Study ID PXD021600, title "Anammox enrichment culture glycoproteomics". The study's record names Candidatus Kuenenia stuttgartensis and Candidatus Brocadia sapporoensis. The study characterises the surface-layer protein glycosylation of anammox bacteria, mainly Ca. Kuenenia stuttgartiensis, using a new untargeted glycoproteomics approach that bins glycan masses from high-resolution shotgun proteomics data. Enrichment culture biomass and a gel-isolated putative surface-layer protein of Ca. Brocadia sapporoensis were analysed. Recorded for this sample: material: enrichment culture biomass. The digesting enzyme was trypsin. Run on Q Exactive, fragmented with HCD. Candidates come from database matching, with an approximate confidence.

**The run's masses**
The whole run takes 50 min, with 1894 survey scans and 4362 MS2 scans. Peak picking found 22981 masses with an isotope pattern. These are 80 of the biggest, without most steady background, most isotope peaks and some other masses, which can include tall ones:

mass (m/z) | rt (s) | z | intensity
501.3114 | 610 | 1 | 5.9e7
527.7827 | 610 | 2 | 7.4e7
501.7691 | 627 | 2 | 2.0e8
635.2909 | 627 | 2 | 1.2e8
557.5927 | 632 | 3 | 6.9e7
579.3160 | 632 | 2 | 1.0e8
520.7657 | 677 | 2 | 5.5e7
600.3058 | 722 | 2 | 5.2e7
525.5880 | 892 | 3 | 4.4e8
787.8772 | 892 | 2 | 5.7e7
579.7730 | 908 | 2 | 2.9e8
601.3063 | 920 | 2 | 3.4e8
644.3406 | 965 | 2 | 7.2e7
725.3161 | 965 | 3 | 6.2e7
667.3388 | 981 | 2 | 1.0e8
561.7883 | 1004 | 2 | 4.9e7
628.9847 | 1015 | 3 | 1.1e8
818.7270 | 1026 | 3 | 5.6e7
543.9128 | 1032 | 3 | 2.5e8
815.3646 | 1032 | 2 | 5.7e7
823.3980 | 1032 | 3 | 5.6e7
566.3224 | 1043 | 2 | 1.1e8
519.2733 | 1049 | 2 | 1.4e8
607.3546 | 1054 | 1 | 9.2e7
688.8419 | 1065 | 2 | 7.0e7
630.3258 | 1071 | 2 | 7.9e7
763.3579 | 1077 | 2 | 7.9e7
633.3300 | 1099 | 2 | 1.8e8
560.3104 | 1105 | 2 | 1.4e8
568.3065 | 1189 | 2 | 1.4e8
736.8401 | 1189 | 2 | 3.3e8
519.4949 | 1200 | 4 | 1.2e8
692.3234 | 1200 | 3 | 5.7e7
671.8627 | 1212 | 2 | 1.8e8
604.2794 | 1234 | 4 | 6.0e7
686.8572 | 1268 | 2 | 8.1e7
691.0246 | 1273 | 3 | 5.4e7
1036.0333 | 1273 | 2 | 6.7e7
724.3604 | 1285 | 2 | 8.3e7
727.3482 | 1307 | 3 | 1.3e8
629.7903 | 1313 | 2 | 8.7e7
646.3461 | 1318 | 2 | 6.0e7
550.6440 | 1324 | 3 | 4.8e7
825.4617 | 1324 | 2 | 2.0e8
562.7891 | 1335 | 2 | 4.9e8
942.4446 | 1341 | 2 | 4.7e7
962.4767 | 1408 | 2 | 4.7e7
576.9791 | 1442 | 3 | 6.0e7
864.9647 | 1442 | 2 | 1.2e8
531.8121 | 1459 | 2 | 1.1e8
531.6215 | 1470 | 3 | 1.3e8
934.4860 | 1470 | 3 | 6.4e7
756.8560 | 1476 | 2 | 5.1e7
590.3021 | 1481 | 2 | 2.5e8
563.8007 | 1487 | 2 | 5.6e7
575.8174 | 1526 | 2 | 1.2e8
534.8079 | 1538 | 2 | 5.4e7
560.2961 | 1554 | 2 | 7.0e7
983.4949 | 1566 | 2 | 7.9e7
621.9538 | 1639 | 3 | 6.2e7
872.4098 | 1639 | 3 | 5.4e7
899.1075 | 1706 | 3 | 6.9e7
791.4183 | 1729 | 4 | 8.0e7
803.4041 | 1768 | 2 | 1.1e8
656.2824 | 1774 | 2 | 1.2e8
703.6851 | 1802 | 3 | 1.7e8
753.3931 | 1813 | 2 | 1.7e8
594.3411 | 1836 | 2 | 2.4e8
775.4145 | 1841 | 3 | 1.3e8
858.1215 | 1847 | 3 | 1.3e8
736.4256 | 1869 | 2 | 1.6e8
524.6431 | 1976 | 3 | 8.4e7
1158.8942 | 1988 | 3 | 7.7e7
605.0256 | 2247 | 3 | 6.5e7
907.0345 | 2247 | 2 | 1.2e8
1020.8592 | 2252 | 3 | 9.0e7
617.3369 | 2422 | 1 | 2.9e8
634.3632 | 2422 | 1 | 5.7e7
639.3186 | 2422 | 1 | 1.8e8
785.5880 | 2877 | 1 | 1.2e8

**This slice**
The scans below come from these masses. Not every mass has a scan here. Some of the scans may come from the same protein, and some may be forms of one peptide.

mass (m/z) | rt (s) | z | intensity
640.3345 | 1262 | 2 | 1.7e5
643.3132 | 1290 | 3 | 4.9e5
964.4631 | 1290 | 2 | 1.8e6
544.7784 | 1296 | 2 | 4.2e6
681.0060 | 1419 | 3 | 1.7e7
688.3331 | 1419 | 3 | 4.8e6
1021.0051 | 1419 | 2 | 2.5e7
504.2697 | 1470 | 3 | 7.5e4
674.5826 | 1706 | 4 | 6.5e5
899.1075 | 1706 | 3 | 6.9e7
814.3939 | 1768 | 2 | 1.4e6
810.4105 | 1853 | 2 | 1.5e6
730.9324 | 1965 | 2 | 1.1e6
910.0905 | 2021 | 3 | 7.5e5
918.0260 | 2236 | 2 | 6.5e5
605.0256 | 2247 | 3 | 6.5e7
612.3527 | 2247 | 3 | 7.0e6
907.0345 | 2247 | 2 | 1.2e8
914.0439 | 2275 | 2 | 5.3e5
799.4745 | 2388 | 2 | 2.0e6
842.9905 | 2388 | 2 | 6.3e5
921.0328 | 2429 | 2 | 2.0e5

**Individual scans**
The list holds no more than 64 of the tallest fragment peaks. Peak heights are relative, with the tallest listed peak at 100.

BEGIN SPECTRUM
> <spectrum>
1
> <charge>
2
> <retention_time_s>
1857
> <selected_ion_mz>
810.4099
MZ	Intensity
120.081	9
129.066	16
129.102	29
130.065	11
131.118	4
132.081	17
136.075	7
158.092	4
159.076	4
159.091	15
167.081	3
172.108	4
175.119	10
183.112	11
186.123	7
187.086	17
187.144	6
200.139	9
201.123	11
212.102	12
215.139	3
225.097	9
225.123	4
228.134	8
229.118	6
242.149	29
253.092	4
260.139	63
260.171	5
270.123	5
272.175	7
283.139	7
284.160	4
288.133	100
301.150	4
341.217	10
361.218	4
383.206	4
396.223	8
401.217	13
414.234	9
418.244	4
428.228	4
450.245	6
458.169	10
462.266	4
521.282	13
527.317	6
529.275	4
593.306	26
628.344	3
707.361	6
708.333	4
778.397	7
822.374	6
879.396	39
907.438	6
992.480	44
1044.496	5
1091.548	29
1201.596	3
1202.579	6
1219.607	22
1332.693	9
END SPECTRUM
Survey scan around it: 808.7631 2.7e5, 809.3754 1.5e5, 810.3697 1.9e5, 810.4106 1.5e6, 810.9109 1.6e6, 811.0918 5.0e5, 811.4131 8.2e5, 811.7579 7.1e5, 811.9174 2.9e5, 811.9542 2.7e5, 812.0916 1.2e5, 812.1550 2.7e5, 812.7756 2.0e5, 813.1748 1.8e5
Assignment: TWIQVIGNDMTTAR(+14.02) (prob. 60%)
Protein: S-layer protein (KSMBR1_1301, A0A2C9CDZ7, Kuenenia stuttgartiensis), if the peptide is right
Peak identities: 260.171 y(2); 361.218 y(3); 462.266 y(4); 593.306 y(5); 708.333 y(6); 822.374 y(7); 879.396 y(8); 992.480 y(9); 1091.548 y(10); 1219.607 y(11); 1332.693 y(12); 288.133 b(2); 401.217 b(3); 529.275 b(4); 628.344 b(5); 172.108 y(1)-NH3; 1201.596 y(11)-H2O; 1202.579 y(11)-NH3; 270.123 b(2)-H2O; 383.206 b(3)-H2O; 260.139 a(2); 200.139 QV-CO internal; 228.134 QV internal; 242.149 IQ internal; 341.217 IQV internal; 428.228 WIQ internal; 159.091 imm(W)

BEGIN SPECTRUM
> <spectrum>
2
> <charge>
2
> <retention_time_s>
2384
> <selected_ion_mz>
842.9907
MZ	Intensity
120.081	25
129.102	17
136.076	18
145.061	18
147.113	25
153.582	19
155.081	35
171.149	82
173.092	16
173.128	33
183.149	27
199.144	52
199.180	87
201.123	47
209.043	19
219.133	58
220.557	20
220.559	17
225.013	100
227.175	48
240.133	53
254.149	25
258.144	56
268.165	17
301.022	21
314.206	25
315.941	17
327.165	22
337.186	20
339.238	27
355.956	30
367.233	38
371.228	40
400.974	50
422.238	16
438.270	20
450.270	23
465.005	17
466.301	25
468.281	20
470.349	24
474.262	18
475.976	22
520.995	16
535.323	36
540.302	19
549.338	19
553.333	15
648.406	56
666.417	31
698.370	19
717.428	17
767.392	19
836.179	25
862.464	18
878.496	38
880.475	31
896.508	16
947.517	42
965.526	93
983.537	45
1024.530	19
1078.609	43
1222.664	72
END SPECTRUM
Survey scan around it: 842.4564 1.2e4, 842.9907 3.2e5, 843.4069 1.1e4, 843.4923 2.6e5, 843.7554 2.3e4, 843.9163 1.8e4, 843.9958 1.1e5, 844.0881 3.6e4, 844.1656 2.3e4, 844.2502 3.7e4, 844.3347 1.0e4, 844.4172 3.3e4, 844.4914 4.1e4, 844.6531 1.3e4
Assignment: VVGPLSIETSIGSLLLS (prob. 90%)
Protein: S-layer protein (KSMBR1_1301, A0A2C9CDZ7, Kuenenia stuttgartiensis)
Peak identities: 219.133 y(2); 199.144 b(2); 466.301 b(5); 553.333 b(6); 666.417 b(7); 896.508 b(9); 983.537 b(10); 201.123 y(2)-H2O; 314.206 y(3)-H2O; 535.323 b(6)-H2O; 648.406 b(7)-H2O; 878.496 b(9)-H2O; 965.526 b(10)-H2O; 1078.609 b(11)-H2O; 1222.664 b(13)-H2O; 171.149 a(2); 240.133 SIG-H2O internal; 254.149 VGP internal; 258.144 SIG internal; 268.165 GPL internal; 367.233 VGPL internal; 371.228 IGSL internal; 540.302 PLSIE internal

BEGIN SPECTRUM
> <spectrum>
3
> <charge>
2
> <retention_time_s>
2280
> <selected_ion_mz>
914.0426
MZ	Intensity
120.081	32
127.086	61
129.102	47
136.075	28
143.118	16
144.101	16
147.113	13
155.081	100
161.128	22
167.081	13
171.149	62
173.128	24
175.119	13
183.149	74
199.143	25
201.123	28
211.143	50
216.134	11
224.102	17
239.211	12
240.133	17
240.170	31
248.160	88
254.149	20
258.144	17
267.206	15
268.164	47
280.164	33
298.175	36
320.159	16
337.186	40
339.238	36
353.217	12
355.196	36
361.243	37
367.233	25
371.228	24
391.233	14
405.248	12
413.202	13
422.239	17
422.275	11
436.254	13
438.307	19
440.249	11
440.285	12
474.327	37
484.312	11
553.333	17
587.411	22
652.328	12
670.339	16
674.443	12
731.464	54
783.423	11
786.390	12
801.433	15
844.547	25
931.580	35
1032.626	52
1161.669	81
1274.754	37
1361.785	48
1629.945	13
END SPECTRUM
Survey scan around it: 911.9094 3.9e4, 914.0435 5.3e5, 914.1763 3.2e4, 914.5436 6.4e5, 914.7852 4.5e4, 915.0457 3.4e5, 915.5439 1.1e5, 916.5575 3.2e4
Assignment: no peptide assigned

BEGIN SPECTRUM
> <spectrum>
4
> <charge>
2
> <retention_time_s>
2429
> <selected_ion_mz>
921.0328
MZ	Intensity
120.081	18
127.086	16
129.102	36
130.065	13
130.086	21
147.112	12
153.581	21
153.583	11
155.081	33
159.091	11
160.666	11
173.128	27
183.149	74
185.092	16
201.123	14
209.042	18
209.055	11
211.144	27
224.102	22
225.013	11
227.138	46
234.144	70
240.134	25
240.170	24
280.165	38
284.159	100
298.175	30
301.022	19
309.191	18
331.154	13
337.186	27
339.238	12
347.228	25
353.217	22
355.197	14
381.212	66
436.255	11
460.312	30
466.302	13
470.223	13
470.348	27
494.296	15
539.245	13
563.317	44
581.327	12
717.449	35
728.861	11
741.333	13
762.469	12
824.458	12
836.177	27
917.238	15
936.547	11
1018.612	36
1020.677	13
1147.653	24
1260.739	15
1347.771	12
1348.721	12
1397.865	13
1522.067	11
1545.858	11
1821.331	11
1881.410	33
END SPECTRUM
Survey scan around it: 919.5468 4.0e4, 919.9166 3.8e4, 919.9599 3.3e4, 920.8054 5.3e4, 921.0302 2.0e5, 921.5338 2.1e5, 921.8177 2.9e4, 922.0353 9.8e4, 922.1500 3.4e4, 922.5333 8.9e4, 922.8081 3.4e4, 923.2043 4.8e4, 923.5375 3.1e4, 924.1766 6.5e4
Assignment: (+27.99)-VVGPLSIETSIGSLLLSK (prob. 90%)
Protein: S-layer protein (KSMBR1_1301, A0A2C9CDZ7, Kuenenia stuttgartiensis)
Peak identities: 147.112 y(1); 234.144 y(2); 347.228 y(3); 460.312 y(4); 717.449 y(7); 1018.612 y(10); 1147.653 y(11); 1260.739 y(12); 1347.771 y(13); 227.138 b(2); 284.159 b(3); 381.212 b(4); 494.296 b(5); 581.327 b(6); 129.102 y(1)-H2O; 130.086 y(1)-NH3; 563.317 b(6)-H2O; 353.217 a(4); 466.302 a(5); 280.165 PLS-H2O internal; 298.175 PLS internal; 355.197 GPLS internal

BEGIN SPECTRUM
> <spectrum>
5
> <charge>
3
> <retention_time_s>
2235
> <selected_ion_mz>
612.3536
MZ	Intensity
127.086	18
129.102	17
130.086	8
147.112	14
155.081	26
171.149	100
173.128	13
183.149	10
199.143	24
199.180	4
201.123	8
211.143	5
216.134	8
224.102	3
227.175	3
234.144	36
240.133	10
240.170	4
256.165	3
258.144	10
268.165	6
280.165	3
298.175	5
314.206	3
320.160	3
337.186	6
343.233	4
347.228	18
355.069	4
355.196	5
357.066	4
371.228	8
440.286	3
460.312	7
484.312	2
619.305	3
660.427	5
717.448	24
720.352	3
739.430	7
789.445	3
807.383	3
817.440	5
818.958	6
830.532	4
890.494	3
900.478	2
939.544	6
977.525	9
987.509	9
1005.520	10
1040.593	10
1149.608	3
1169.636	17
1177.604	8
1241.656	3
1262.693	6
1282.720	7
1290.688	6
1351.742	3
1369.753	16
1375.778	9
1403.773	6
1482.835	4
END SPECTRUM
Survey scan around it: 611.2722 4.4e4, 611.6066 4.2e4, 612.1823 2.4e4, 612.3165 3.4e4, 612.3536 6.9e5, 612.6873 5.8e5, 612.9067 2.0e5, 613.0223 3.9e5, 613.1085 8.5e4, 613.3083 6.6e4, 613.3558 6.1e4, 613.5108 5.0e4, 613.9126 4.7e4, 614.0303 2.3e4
Against scan 4, this peptide measures about 6.01 Da lighter. Shared peaks include scan 4's y(1), y(2), y(3), y(4) and y(7).
Assignment: VVGPLSIETSIGSLLLSK and a sodium ion in place of a proton (+21.982 Da), position not fixed by the fragments (prob. 90%)
Protein: S-layer protein (KSMBR1_1301, A0A2C9CDZ7, Kuenenia stuttgartiensis)
Peak identities: 147.112 y(1); 234.144 y(2); 347.228 y(3); 460.312 y(4); 660.427 y(6); 717.448 y(7); 830.532 y(8); 1169.636 y(11); 1282.720 y(12); 1369.753 y(13); 1482.835 y(14); 818.958 y(16)++; 199.143 b(2); 256.165 b(3); 817.440 b(8); 1005.520 b(10); 129.102 y(1)-H2O; 130.086 y(1)-NH3; 216.134 y(2)-H2O; 1351.742 y(13)-H2O; 900.478 b(9)-H2O; 987.509 b(10)-H2O; 171.149 a(2); 789.445 a(8); 977.525 a(10); 127.086 GP-CO internal; 155.081 GP internal; 173.128 LS-CO internal; 183.149 PL-CO internal; 199.180 LL-CO internal; 201.123 LS internal; 211.143 PL internal; 227.175 LL internal; 240.133 SIG-H2O internal; 258.144 SIG internal; 268.165 GPL internal; 280.165 PLS-H2O internal; 298.175 PLS internal; 314.206 LSI internal; 355.196 GPLS internal; 371.228 IGSL internal

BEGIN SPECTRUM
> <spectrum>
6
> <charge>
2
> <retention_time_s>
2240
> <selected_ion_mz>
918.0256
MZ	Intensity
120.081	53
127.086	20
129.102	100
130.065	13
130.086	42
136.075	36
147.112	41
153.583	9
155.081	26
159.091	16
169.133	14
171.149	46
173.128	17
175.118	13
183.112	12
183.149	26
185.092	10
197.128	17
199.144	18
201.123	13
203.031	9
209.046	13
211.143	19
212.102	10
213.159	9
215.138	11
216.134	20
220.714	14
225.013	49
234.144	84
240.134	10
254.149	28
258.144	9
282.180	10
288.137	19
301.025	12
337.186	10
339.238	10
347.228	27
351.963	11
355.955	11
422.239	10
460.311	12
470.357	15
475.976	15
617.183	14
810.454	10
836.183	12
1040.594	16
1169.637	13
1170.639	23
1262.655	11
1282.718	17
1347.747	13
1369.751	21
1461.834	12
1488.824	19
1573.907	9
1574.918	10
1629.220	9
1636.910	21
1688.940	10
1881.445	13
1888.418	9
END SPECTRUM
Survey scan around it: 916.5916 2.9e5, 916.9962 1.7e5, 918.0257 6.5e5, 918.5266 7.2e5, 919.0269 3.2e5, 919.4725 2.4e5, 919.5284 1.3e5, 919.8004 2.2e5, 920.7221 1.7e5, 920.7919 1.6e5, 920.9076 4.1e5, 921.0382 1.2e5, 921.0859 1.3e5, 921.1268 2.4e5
Same neutral mass as scan 5, in a different charge state and at about the same time. Recurring here: scan 5's b(2), y(1), y(2), y(3), y(4), y(11), y(12) and y(13).
Assignment: VVGPLSIETSIGSLLLSK with a sodium ion in place of a proton (+21.982 Da) (unlocalised) (prob. 90%)
Protein: S-layer protein (KSMBR1_1301, A0A2C9CDZ7, Kuenenia stuttgartiensis)
Peak identities: 147.112 y(1); 234.144 y(2); 347.228 y(3); 460.311 y(4); 1169.637 y(11); 1282.718 y(12); 1369.751 y(13); 1636.910 y(16); 199.144 b(2); 1262.655 b(13); 1488.824 b(15); 1688.940 b(17); 129.102 y(1)-H2O; 130.086 y(1)-NH3; 216.134 y(2)-H2O; 171.149 a(2); 240.134 SIG-H2O internal; 254.149 VGP internal; 258.144 SIG internal

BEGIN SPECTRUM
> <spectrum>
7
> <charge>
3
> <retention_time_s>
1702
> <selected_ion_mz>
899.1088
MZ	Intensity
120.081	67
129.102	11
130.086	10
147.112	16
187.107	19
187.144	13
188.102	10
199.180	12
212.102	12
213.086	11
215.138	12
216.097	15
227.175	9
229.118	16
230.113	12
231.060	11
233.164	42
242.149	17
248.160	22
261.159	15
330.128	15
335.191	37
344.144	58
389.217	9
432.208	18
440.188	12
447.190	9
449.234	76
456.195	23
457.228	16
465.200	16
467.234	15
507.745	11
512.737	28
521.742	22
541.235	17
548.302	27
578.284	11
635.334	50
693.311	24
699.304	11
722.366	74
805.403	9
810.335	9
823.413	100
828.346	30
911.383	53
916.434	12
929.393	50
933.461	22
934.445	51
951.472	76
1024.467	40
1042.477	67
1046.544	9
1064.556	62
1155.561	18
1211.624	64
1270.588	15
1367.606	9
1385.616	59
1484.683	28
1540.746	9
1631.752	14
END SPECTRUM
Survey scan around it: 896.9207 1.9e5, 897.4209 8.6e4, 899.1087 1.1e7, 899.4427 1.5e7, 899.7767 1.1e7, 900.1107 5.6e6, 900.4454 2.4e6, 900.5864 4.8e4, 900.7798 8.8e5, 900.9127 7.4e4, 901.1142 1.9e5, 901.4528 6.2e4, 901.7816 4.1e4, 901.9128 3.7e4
Assignment: NTSHTGTETLLDDVFIQTSSVNSTK (prob. 99%)
Protein: S-layer protein (KSMBR1_1301, A0A2C9CDZ7, Kuenenia stuttgartiensis)
Peak identities: 147.112 y(1); 248.160 y(2); 335.191 y(3); 449.234 y(4); 548.302 y(5); 635.334 y(6); 722.366 y(7); 823.413 y(8); 951.472 y(9); 1064.556 y(10); 1211.624 y(11); 1540.746 y(14); 216.097 b(2); 440.188 b(4); 541.235 b(5); 699.304 b(7); 828.346 b(8); 929.393 b(9); 465.200 b(9)++; 1042.477 b(10); 521.742 b(10)++; 1155.561 b(11); 578.284 b(11)++; 1270.588 b(12); 1385.616 b(13); 693.311 b(13)++; 1484.683 b(14); 1631.752 b(15); 129.102 y(1)-H2O; 130.086 y(1)-NH3; 432.208 y(4)-NH3; 805.403 y(8)-H2O; 933.461 y(9)-H2O; 934.445 y(9)-NH3; 467.234 y(9)-H2O++; 1046.544 y(10)-H2O; 810.335 b(8)-H2O; 911.383 b(9)-H2O; 456.195 b(9)-H2O++; 1024.467 b(10)-H2O; 512.737 b(10)-H2O++; 1367.606 b(13)-H2O; 188.102 a(2); 187.107 SV internal; 187.144 TL-CO internal; 199.180 LL-CO internal; 212.102 QT-H2O internal; 215.138 TL internal; 227.175 LL internal; 229.118 LD internal; 230.113 QT internal; 231.060 DD internal; 233.164 FI-CO internal; 242.149 IQ internal; 261.159 FI internal; 330.128 DDV internal; 344.144 LDD internal; 389.217 FIQ internal; 457.228 LLDD internal; 120.081 imm(F)

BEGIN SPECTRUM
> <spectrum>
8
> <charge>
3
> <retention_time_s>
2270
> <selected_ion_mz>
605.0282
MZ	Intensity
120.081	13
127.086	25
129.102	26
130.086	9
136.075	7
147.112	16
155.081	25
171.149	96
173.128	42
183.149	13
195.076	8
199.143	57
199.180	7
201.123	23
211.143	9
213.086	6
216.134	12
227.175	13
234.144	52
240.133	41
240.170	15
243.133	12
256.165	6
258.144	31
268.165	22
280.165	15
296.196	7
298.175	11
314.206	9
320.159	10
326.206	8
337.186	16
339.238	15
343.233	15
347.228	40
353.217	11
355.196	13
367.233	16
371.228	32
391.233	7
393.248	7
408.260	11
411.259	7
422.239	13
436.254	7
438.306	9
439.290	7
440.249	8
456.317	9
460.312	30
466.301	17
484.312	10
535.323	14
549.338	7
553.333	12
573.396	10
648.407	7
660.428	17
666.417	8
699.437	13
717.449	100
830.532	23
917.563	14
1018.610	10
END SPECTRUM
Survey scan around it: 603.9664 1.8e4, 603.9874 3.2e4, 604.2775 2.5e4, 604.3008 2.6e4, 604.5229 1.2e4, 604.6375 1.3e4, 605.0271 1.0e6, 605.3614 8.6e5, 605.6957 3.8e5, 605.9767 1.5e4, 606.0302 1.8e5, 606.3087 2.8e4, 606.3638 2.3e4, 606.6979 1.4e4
Against scan 6, this peptide measures about 21.97 Da lighter. Shared peaks include that scan's b(2), y(1), y(2), y(3) and y(4).
Assignment: VVGPLSIETSIGSLLLSK (prob. 99%)
Protein: S-layer protein (KSMBR1_1301, A0A2C9CDZ7, Kuenenia stuttgartiensis)
Peak identities: 147.112 y(1); 234.144 y(2); 347.228 y(3); 460.312 y(4); 573.396 y(5); 660.428 y(6); 717.449 y(7); 830.532 y(8); 917.563 y(9); 1018.610 y(10); 199.143 b(2); 256.165 b(3); 353.217 b(4); 466.301 b(5); 553.333 b(6); 666.417 b(7); 129.102 y(1)-H2O; 130.086 y(1)-NH3; 216.134 y(2)-H2O; 699.437 y(7)-H2O; 535.323 b(6)-H2O; 648.407 b(7)-H2O; 171.149 a(2); 438.306 a(5); 127.086 GP-CO internal; 155.081 GP internal; 173.128 LS-CO internal; 183.149 PL-CO internal; 199.180 LL-CO internal; 201.123 LS internal; 211.143 PL internal; 227.175 LL internal; 240.133 SIG-H2O internal; 243.133 IE internal; 258.144 SIG internal; 268.165 GPL internal; 280.165 PLS-H2O internal; 296.196 LSI-H2O internal; 298.175 PLS internal; 314.206 LSI internal; 355.196 GPLS internal; 367.233 VGPL internal; 371.228 IGSL internal; 411.259 PLSI internal

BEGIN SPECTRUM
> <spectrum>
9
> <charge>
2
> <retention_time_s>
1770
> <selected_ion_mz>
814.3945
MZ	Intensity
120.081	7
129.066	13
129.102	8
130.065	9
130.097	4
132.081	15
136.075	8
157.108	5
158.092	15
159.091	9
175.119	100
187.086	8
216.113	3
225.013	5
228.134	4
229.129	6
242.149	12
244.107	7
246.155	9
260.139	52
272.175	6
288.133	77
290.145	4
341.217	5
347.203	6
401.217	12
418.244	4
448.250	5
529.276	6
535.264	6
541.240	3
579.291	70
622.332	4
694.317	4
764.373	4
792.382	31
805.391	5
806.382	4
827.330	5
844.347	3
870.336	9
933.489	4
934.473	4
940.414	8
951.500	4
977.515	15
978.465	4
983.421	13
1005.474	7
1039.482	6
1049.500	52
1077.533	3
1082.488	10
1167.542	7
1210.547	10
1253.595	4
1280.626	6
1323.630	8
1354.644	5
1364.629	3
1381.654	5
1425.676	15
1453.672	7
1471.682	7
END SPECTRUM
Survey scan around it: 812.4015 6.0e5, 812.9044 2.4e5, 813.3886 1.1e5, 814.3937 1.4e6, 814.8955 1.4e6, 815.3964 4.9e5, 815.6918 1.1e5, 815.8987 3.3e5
Assignment: no peptide assigned

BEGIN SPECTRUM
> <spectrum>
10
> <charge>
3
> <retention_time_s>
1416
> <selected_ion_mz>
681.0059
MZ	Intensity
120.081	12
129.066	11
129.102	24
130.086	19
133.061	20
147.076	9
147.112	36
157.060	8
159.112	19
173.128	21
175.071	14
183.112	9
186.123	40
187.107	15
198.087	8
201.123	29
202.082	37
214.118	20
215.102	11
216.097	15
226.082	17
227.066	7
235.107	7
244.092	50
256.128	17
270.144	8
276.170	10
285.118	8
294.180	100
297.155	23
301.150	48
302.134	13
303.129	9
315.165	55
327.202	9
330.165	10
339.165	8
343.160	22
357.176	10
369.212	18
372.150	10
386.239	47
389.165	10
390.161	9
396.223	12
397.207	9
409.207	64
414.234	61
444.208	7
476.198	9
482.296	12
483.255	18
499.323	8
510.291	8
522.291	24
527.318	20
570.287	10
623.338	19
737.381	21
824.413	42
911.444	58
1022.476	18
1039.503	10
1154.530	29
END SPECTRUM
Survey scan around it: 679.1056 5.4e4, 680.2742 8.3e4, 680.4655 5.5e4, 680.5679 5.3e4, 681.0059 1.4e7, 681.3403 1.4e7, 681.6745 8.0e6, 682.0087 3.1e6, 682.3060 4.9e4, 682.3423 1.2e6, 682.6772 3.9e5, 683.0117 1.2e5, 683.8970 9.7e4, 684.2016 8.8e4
Assignment: LSNVLSSSVDQSSNTIDFK (prob. 99%)
Protein: S-layer protein (KSMBR1_1301, A0A2C9CDZ7, Kuenenia stuttgartiensis)
Peak identities: 147.112 y(1); 294.180 y(2); 409.207 y(3); 522.291 y(4); 623.338 y(5); 737.381 y(6); 824.413 y(7); 911.444 y(8); 1039.503 y(9); 1154.530 y(10); 201.123 b(2); 315.165 b(3); 414.234 b(4); 527.318 b(5); 129.102 y(1)-H2O; 130.086 y(1)-NH3; 276.170 y(2)-H2O; 1022.476 y(9)-NH3; 183.112 b(2)-H2O; 297.155 b(3)-H2O; 396.223 b(4)-H2O; 397.207 b(4)-NH3; 510.291 b(5)-NH3; 173.128 a(2); 386.239 a(4); 499.323 a(5); 147.076 SS-CO internal; 157.060 SS-H2O internal; 159.112 SV-CO internal; 175.071 SS internal; 186.123 NV-CO internal; 187.107 SV internal; 198.087 QS-H2O internal; 202.082 SN internal; 214.118 NV internal; 215.102 VD internal; 216.097 QS internal; 244.092 DQ internal; 285.118 QSS-H2O internal; 301.150 SNV internal; 302.134 SVD internal; 303.129 QSS internal; 327.202 NVL internal; 330.165 TID internal; 343.160 VDQ internal; 389.165 SSVD internal; 390.161 SSNT internal; 444.208 NTID internal; 120.081 imm(F)

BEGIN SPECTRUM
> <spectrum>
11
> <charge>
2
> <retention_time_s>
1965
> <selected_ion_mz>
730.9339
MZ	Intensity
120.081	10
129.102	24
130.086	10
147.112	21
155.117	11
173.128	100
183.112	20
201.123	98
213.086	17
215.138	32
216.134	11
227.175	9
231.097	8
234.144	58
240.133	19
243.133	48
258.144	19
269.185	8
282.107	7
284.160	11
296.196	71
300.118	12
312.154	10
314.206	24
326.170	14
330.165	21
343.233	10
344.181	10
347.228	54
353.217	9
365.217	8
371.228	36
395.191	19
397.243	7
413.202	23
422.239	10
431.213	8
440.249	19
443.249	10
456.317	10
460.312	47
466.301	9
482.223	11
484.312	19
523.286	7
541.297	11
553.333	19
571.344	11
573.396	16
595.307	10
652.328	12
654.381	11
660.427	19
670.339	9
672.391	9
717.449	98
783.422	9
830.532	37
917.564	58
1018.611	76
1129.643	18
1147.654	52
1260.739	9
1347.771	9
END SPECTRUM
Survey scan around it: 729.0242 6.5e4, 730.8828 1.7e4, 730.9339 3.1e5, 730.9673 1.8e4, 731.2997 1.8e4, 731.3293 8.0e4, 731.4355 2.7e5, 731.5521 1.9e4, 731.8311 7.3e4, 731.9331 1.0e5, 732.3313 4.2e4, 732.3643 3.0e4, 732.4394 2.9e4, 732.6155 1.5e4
Against scan 8, the neutral mass is about 352.21 Da lighter. The peaks in common include scan 8's y(3), y(4), y(5), y(6), y(7), y(8), y(9) and y(10). Moved by the same mass: that scan's b(6) to 201.123 (b(2) here), b(7) to 314.206 (b(3) here).
Assignment: LSIETSIGSLLLSK (prob. 99%)
Protein: S-layer protein (KSMBR1_1301, A0A2C9CDZ7, Kuenenia stuttgartiensis)
Peak identities: 147.112 y(1); 234.144 y(2); 347.228 y(3); 460.312 y(4); 573.396 y(5); 660.427 y(6); 717.449 y(7); 830.532 y(8); 917.564 y(9); 1018.611 y(10); 1147.654 y(11); 1260.739 y(12); 1347.771 y(13); 201.123 b(2); 314.206 b(3); 443.249 b(4); 129.102 y(1)-H2O; 130.086 y(1)-NH3; 216.134 y(2)-H2O; 1129.643 y(11)-H2O; 183.112 b(2)-H2O; 296.196 b(3)-H2O; 783.422 b(8)-H2O; 173.128 a(2); 213.086 ET-H2O internal; 215.138 IE-CO internal; 227.175 LL internal; 231.097 ET internal; 240.133 SIG-H2O internal; 243.133 IE internal; 258.144 SIG internal; 312.154 SIE-H2O internal; 326.170 IET-H2O internal; 330.165 SIE internal; 344.181 IET internal; 371.228 IGSL internal; 431.213 SIET internal

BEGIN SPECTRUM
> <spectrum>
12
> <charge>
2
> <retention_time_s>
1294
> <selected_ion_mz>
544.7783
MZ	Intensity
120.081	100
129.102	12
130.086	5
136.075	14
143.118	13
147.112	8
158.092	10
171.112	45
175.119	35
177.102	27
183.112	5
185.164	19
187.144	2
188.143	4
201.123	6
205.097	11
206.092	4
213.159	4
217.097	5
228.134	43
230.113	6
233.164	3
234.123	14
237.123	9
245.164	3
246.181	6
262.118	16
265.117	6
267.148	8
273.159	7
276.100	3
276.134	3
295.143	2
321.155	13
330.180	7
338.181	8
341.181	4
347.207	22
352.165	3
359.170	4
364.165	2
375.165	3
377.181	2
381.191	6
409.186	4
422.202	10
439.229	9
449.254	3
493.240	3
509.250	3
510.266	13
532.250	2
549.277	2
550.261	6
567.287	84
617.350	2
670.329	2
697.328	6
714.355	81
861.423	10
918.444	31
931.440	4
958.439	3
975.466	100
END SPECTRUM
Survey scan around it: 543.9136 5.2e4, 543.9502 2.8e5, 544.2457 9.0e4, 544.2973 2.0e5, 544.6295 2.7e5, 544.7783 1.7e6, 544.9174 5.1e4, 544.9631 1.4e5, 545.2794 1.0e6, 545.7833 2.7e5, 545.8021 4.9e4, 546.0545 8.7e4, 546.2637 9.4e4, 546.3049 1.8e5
Assignment: IGGFFGATYR (prob. 99%)
Protein: S-layer protein (KSMBR1_1301, A0A2C9CDZ7, Kuenenia stuttgartiensis)
Peak identities: 175.119 y(1); 338.181 y(2); 439.229 y(3); 510.266 y(4); 567.287 y(5); 714.355 y(6); 861.423 y(7); 918.444 y(8); 975.466 y(9); 171.112 b(2); 228.134 b(3); 158.092 y(1)-NH3; 321.155 y(2)-NH3; 422.202 y(3)-NH3; 493.240 y(4)-NH3; 549.277 y(5)-H2O; 550.261 y(5)-NH3; 697.328 y(6)-NH3; 958.439 y(9)-NH3; 143.118 a(2); 177.102 GF-CO internal; 205.097 GF internal; 230.113 GAT internal; 237.123 TY-CO internal; 262.118 GGF internal; 265.117 TY internal; 267.148 FF-CO internal; 276.134 FGA internal; 295.143 FF internal; 352.165 GFF internal; 377.181 FGAT internal; 409.186 GGFF internal; 120.081 imm(F); 136.075 imm(Y)

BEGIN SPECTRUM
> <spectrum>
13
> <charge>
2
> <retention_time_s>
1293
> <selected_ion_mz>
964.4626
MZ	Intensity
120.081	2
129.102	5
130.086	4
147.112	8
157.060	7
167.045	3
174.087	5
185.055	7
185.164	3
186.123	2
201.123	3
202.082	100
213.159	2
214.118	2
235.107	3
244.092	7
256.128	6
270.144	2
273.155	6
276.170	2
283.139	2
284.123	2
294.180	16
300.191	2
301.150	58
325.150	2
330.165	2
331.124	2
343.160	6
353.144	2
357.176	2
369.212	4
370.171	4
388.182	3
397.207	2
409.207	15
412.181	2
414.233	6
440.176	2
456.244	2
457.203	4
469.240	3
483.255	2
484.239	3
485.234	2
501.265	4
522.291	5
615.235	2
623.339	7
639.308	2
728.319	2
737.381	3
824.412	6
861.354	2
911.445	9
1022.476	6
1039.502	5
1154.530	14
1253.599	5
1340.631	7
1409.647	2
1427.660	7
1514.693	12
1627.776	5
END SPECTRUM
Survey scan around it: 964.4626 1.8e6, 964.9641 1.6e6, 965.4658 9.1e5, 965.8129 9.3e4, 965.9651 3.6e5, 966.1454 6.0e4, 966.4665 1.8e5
Against scan 10, the neutral mass is about 113.09 Da lighter. The peaks in common include scan 10's y(3), y(4), y(5), y(6), y(7), y(8), y(9) and y(10). Shifted by that mass: scan 10's b(3) to 202.082 (b(2) here), b(4) to 301.150 (b(3) here), b(5) to 414.233 (b(4) here).
Assignment: SNVLSSSVDQSSNTIDFK (prob. 99%)
Protein: S-layer protein (KSMBR1_1301, A0A2C9CDZ7, Kuenenia stuttgartiensis)
Peak identities: 147.112 y(1); 294.180 y(2); 409.207 y(3); 522.291 y(4); 623.339 y(5); 737.381 y(6); 824.412 y(7); 911.445 y(8); 1039.502 y(9); 1154.530 y(10); 1253.599 y(11); 1340.631 y(12); 1427.660 y(13); 1514.693 y(14); 1627.776 y(15); 202.082 b(2); 301.150 b(3); 414.233 b(4); 501.265 b(5); 129.102 y(1)-H2O; 130.086 y(1)-NH3; 276.170 y(2)-H2O; 1022.476 y(9)-NH3; 1409.647 y(13)-H2O; 185.055 b(2)-NH3; 283.139 b(3)-H2O; 284.123 b(3)-NH3; 397.207 b(4)-NH3; 483.255 b(5)-H2O; 484.239 b(5)-NH3; 174.087 a(2); 273.155 a(3); 185.164 VL-CO internal; 186.123 NV-CO internal; 201.123 LS internal; 213.159 VL internal; 214.118 NV internal; 244.092 DQ internal; 300.191 VLS internal; 330.165 TID internal; 331.124 DQS internal; 343.160 VDQ internal; 120.081 imm(F)

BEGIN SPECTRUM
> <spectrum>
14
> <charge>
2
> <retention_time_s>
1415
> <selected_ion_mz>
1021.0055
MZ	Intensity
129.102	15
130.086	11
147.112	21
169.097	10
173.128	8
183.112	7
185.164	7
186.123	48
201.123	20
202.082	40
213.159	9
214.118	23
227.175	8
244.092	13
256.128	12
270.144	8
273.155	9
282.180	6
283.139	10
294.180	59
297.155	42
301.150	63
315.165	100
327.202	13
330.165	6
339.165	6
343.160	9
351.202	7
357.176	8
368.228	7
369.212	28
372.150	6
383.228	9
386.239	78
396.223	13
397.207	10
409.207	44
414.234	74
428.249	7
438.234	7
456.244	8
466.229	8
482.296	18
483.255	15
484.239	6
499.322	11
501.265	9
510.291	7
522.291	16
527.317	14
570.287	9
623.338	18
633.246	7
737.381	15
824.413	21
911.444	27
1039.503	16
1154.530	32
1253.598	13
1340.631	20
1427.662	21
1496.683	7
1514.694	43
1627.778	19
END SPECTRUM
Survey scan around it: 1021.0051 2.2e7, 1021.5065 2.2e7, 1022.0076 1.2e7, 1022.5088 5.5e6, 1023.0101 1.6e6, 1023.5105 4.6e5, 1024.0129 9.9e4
Same neutral mass as scan 10, in a different charge state and at about the same time. Recurring here: that scan's y(3), y(4), y(5), y(6), y(7), y(8), y(9) and y(10).
Assignment: LSNVLSSSVDQSSNTIDFK (prob. 99%)
Protein: S-layer protein (KSMBR1_1301, A0A2C9CDZ7, Kuenenia stuttgartiensis)
Peak identities: 147.112 y(1); 294.180 y(2); 409.207 y(3); 522.291 y(4); 623.338 y(5); 737.381 y(6); 824.413 y(7); 911.444 y(8); 1039.503 y(9); 1154.530 y(10); 1253.598 y(11); 1340.631 y(12); 1427.662 y(13); 1514.694 y(14); 1627.778 y(15); 201.123 b(2); 315.165 b(3); 414.234 b(4); 527.317 b(5); 129.102 y(1)-H2O; 130.086 y(1)-NH3; 1496.683 y(14)-H2O; 183.112 b(2)-H2O; 297.155 b(3)-H2O; 396.223 b(4)-H2O; 397.207 b(4)-NH3; 510.291 b(5)-NH3; 173.128 a(2); 386.239 a(4); 499.322 a(5); 185.164 VL-CO internal; 186.123 NV-CO internal; 202.082 SN internal; 213.159 VL internal; 214.118 NV internal; 244.092 DQ internal; 283.139 SNV-H2O internal; 301.150 SNV internal; 327.202 NVL internal; 330.165 TID internal; 343.160 VDQ internal

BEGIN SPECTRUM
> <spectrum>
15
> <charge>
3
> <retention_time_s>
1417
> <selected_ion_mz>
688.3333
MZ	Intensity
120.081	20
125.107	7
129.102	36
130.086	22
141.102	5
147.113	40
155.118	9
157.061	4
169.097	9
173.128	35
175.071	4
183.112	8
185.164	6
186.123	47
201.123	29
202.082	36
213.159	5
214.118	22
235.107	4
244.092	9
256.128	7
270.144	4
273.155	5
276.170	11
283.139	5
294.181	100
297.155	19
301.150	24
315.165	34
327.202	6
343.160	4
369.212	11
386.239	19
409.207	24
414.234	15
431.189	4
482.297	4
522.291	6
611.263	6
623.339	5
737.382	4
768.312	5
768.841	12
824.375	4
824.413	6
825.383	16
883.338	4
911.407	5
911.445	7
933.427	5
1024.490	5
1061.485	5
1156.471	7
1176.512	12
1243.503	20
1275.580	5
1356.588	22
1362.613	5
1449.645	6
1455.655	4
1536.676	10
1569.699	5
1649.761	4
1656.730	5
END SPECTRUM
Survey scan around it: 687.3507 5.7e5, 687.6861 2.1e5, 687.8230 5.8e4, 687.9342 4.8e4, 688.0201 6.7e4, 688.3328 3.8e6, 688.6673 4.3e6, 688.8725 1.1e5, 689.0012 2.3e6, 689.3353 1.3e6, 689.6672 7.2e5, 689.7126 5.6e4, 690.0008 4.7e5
Relative to scan 14, this peptide measures about 21.98 Da heavier. The peaks in common include that scan's y(1), y(2), y(3), y(4), y(5), y(6), y(7) and y(8). Shifted by that mass: scan 14's y(10) to 1176.512, y(11) to 1275.580, y(12) to 1362.613, y(13) to 1449.645, y(14) to 1536.676.
Assignment: LSNVLSSSVDQSSNTIDFK plus a sodium ion in place of a proton (+21.982 Da), site not determined (prob. 90%)
Protein: S-layer protein (KSMBR1_1301, A0A2C9CDZ7, Kuenenia stuttgartiensis)
Peak identities: 147.113 y(1); 294.181 y(2); 409.207 y(3); 522.291 y(4); 623.339 y(5); 737.382 y(6); 824.413 y(7); 911.445 y(8); 1176.512 y(10); 1275.580 y(11); 1362.613 y(12); 1449.645 y(13); 1536.676 y(14); 768.841 y(14)++; 1649.761 y(15); 825.383 y(15)++; 201.123 b(2); 315.165 b(3); 414.234 b(4); 1024.490 b(10); 129.102 y(1)-H2O; 130.086 y(1)-NH3; 276.170 y(2)-H2O; 183.112 b(2)-H2O; 297.155 b(3)-H2O; 173.128 a(2); 386.239 a(4); 157.061 SS-H2O internal; 175.071 SS internal; 185.164 VL-CO internal; 186.123 NV-CO internal; 202.082 SN internal; 213.159 VL internal; 214.118 NV internal; 283.139 SNV-H2O internal; 301.150 SNV internal; 327.202 NVL internal; 120.081 imm(F)

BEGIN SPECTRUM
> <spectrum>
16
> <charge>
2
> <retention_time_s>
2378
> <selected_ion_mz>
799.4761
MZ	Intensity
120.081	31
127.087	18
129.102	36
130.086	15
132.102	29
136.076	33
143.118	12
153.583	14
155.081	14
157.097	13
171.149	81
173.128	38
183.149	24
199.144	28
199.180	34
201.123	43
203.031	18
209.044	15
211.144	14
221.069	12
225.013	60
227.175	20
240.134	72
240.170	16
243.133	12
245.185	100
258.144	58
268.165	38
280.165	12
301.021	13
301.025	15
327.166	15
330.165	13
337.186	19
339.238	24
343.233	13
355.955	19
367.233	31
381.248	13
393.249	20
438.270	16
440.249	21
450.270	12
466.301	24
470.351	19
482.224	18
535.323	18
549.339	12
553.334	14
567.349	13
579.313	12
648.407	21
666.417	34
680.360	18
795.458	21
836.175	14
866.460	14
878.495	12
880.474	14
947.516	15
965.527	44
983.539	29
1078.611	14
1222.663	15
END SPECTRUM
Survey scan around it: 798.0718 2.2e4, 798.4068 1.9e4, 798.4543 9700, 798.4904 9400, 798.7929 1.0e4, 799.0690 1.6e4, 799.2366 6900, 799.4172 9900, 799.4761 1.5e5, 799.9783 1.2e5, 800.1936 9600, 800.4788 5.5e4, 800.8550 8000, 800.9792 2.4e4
Against scan 2, the neutral mass is about 87.03 Da lighter. The two peak together, so the shorter may have broken off the longer in the ion source. Recurring here: scan 2's b(2), b(5), b(6), b(7) and b(10). Shifted by that mass: that scan's y(2) to 132.102 (y(1) here).
Assignment: VVGPLSIETSIGSLLL (prob. 99%)
Protein: S-layer protein (KSMBR1_1301, A0A2C9CDZ7, Kuenenia stuttgartiensis)
Peak identities: 132.102 y(1); 245.185 y(2); 199.144 b(2); 466.301 b(5); 553.334 b(6); 666.417 b(7); 795.458 b(8); 983.539 b(10); 227.175 y(2)-H2O; 535.323 b(6)-H2O; 648.407 b(7)-H2O; 878.495 b(9)-H2O; 965.527 b(10)-H2O; 1078.611 b(11)-H2O; 1222.663 b(13)-H2O; 171.149 a(2); 240.134 SIG-H2O internal; 258.144 SIG internal; 268.165 GPL internal; 330.165 SIE internal; 367.233 VGPL internal

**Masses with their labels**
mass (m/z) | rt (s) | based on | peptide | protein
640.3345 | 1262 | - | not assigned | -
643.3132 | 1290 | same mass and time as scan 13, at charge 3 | SNVLSSSVDQSSNTIDFK | S-layer protein (A0A2C9CDZ7)
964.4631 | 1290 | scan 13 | SNVLSSSVDQSSNTIDFK | S-layer protein (A0A2C9CDZ7)
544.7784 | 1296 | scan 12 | IGGFFGATYR | S-layer protein (A0A2C9CDZ7)
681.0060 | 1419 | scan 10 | LSNVLSSSVDQSSNTIDFK | S-layer protein (A0A2C9CDZ7)
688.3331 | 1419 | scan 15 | LSNVLSSSVDQSSNTIDFK, carrying a sodium ion in place of a proton (+21.982 Da) at an undetermined site | S-layer protein (A0A2C9CDZ7)
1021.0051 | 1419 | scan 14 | LSNVLSSSVDQSSNTIDFK | S-layer protein (A0A2C9CDZ7)
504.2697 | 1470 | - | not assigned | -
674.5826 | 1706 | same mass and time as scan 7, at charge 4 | NTSHTGTETLLDDVFIQTSSVNSTK | S-layer protein (A0A2C9CDZ7)
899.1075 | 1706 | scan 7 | NTSHTGTETLLDDVFIQTSSVNSTK | S-layer protein (A0A2C9CDZ7)
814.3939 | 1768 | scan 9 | not assigned | -
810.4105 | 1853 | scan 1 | TWIQVIGNDMTTAR(+14.02) (uncertain) | S-layer protein (A0A2C9CDZ7), if the peptide is right
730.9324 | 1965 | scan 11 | LSIETSIGSLLLSK | S-layer protein (A0A2C9CDZ7)
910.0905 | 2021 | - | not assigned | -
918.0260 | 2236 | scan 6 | VVGPLSIETSIGSLLLSK and a sodium ion in place of a proton (+21.982 Da), position not fixed by the fragments | S-layer protein (A0A2C9CDZ7)
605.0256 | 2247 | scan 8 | VVGPLSIETSIGSLLLSK | S-layer protein (A0A2C9CDZ7)
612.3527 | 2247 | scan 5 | VVGPLSIETSIGSLLLSK + a sodium ion in place of a proton (+21.982 Da) (site open) | S-layer protein (A0A2C9CDZ7)
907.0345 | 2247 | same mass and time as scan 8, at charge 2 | VVGPLSIETSIGSLLLSK | S-layer protein (A0A2C9CDZ7)
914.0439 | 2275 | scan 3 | not assigned | -
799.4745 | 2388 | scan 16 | VVGPLSIETSIGSLLL | S-layer protein (A0A2C9CDZ7)
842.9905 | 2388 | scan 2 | VVGPLSIETSIGSLLLS | S-layer protein (A0A2C9CDZ7)
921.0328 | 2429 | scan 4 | (+27.99)-VVGPLSIETSIGSLLLSK | S-layer protein (A0A2C9CDZ7)

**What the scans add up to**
- Scans 2, 4, 5, 6, 7, 8, 10, 11, 12, 13, 14, 15 and 16: 8 peptides of S-layer protein (KSMBR1_1301, A0A2C9CDZ7, Kuenenia stuttgartiensis). These scans cover residues 827-836, 955-973, 1032-1049 and 1186-1210 of its 1591 residues. Scan 1 may belong here too.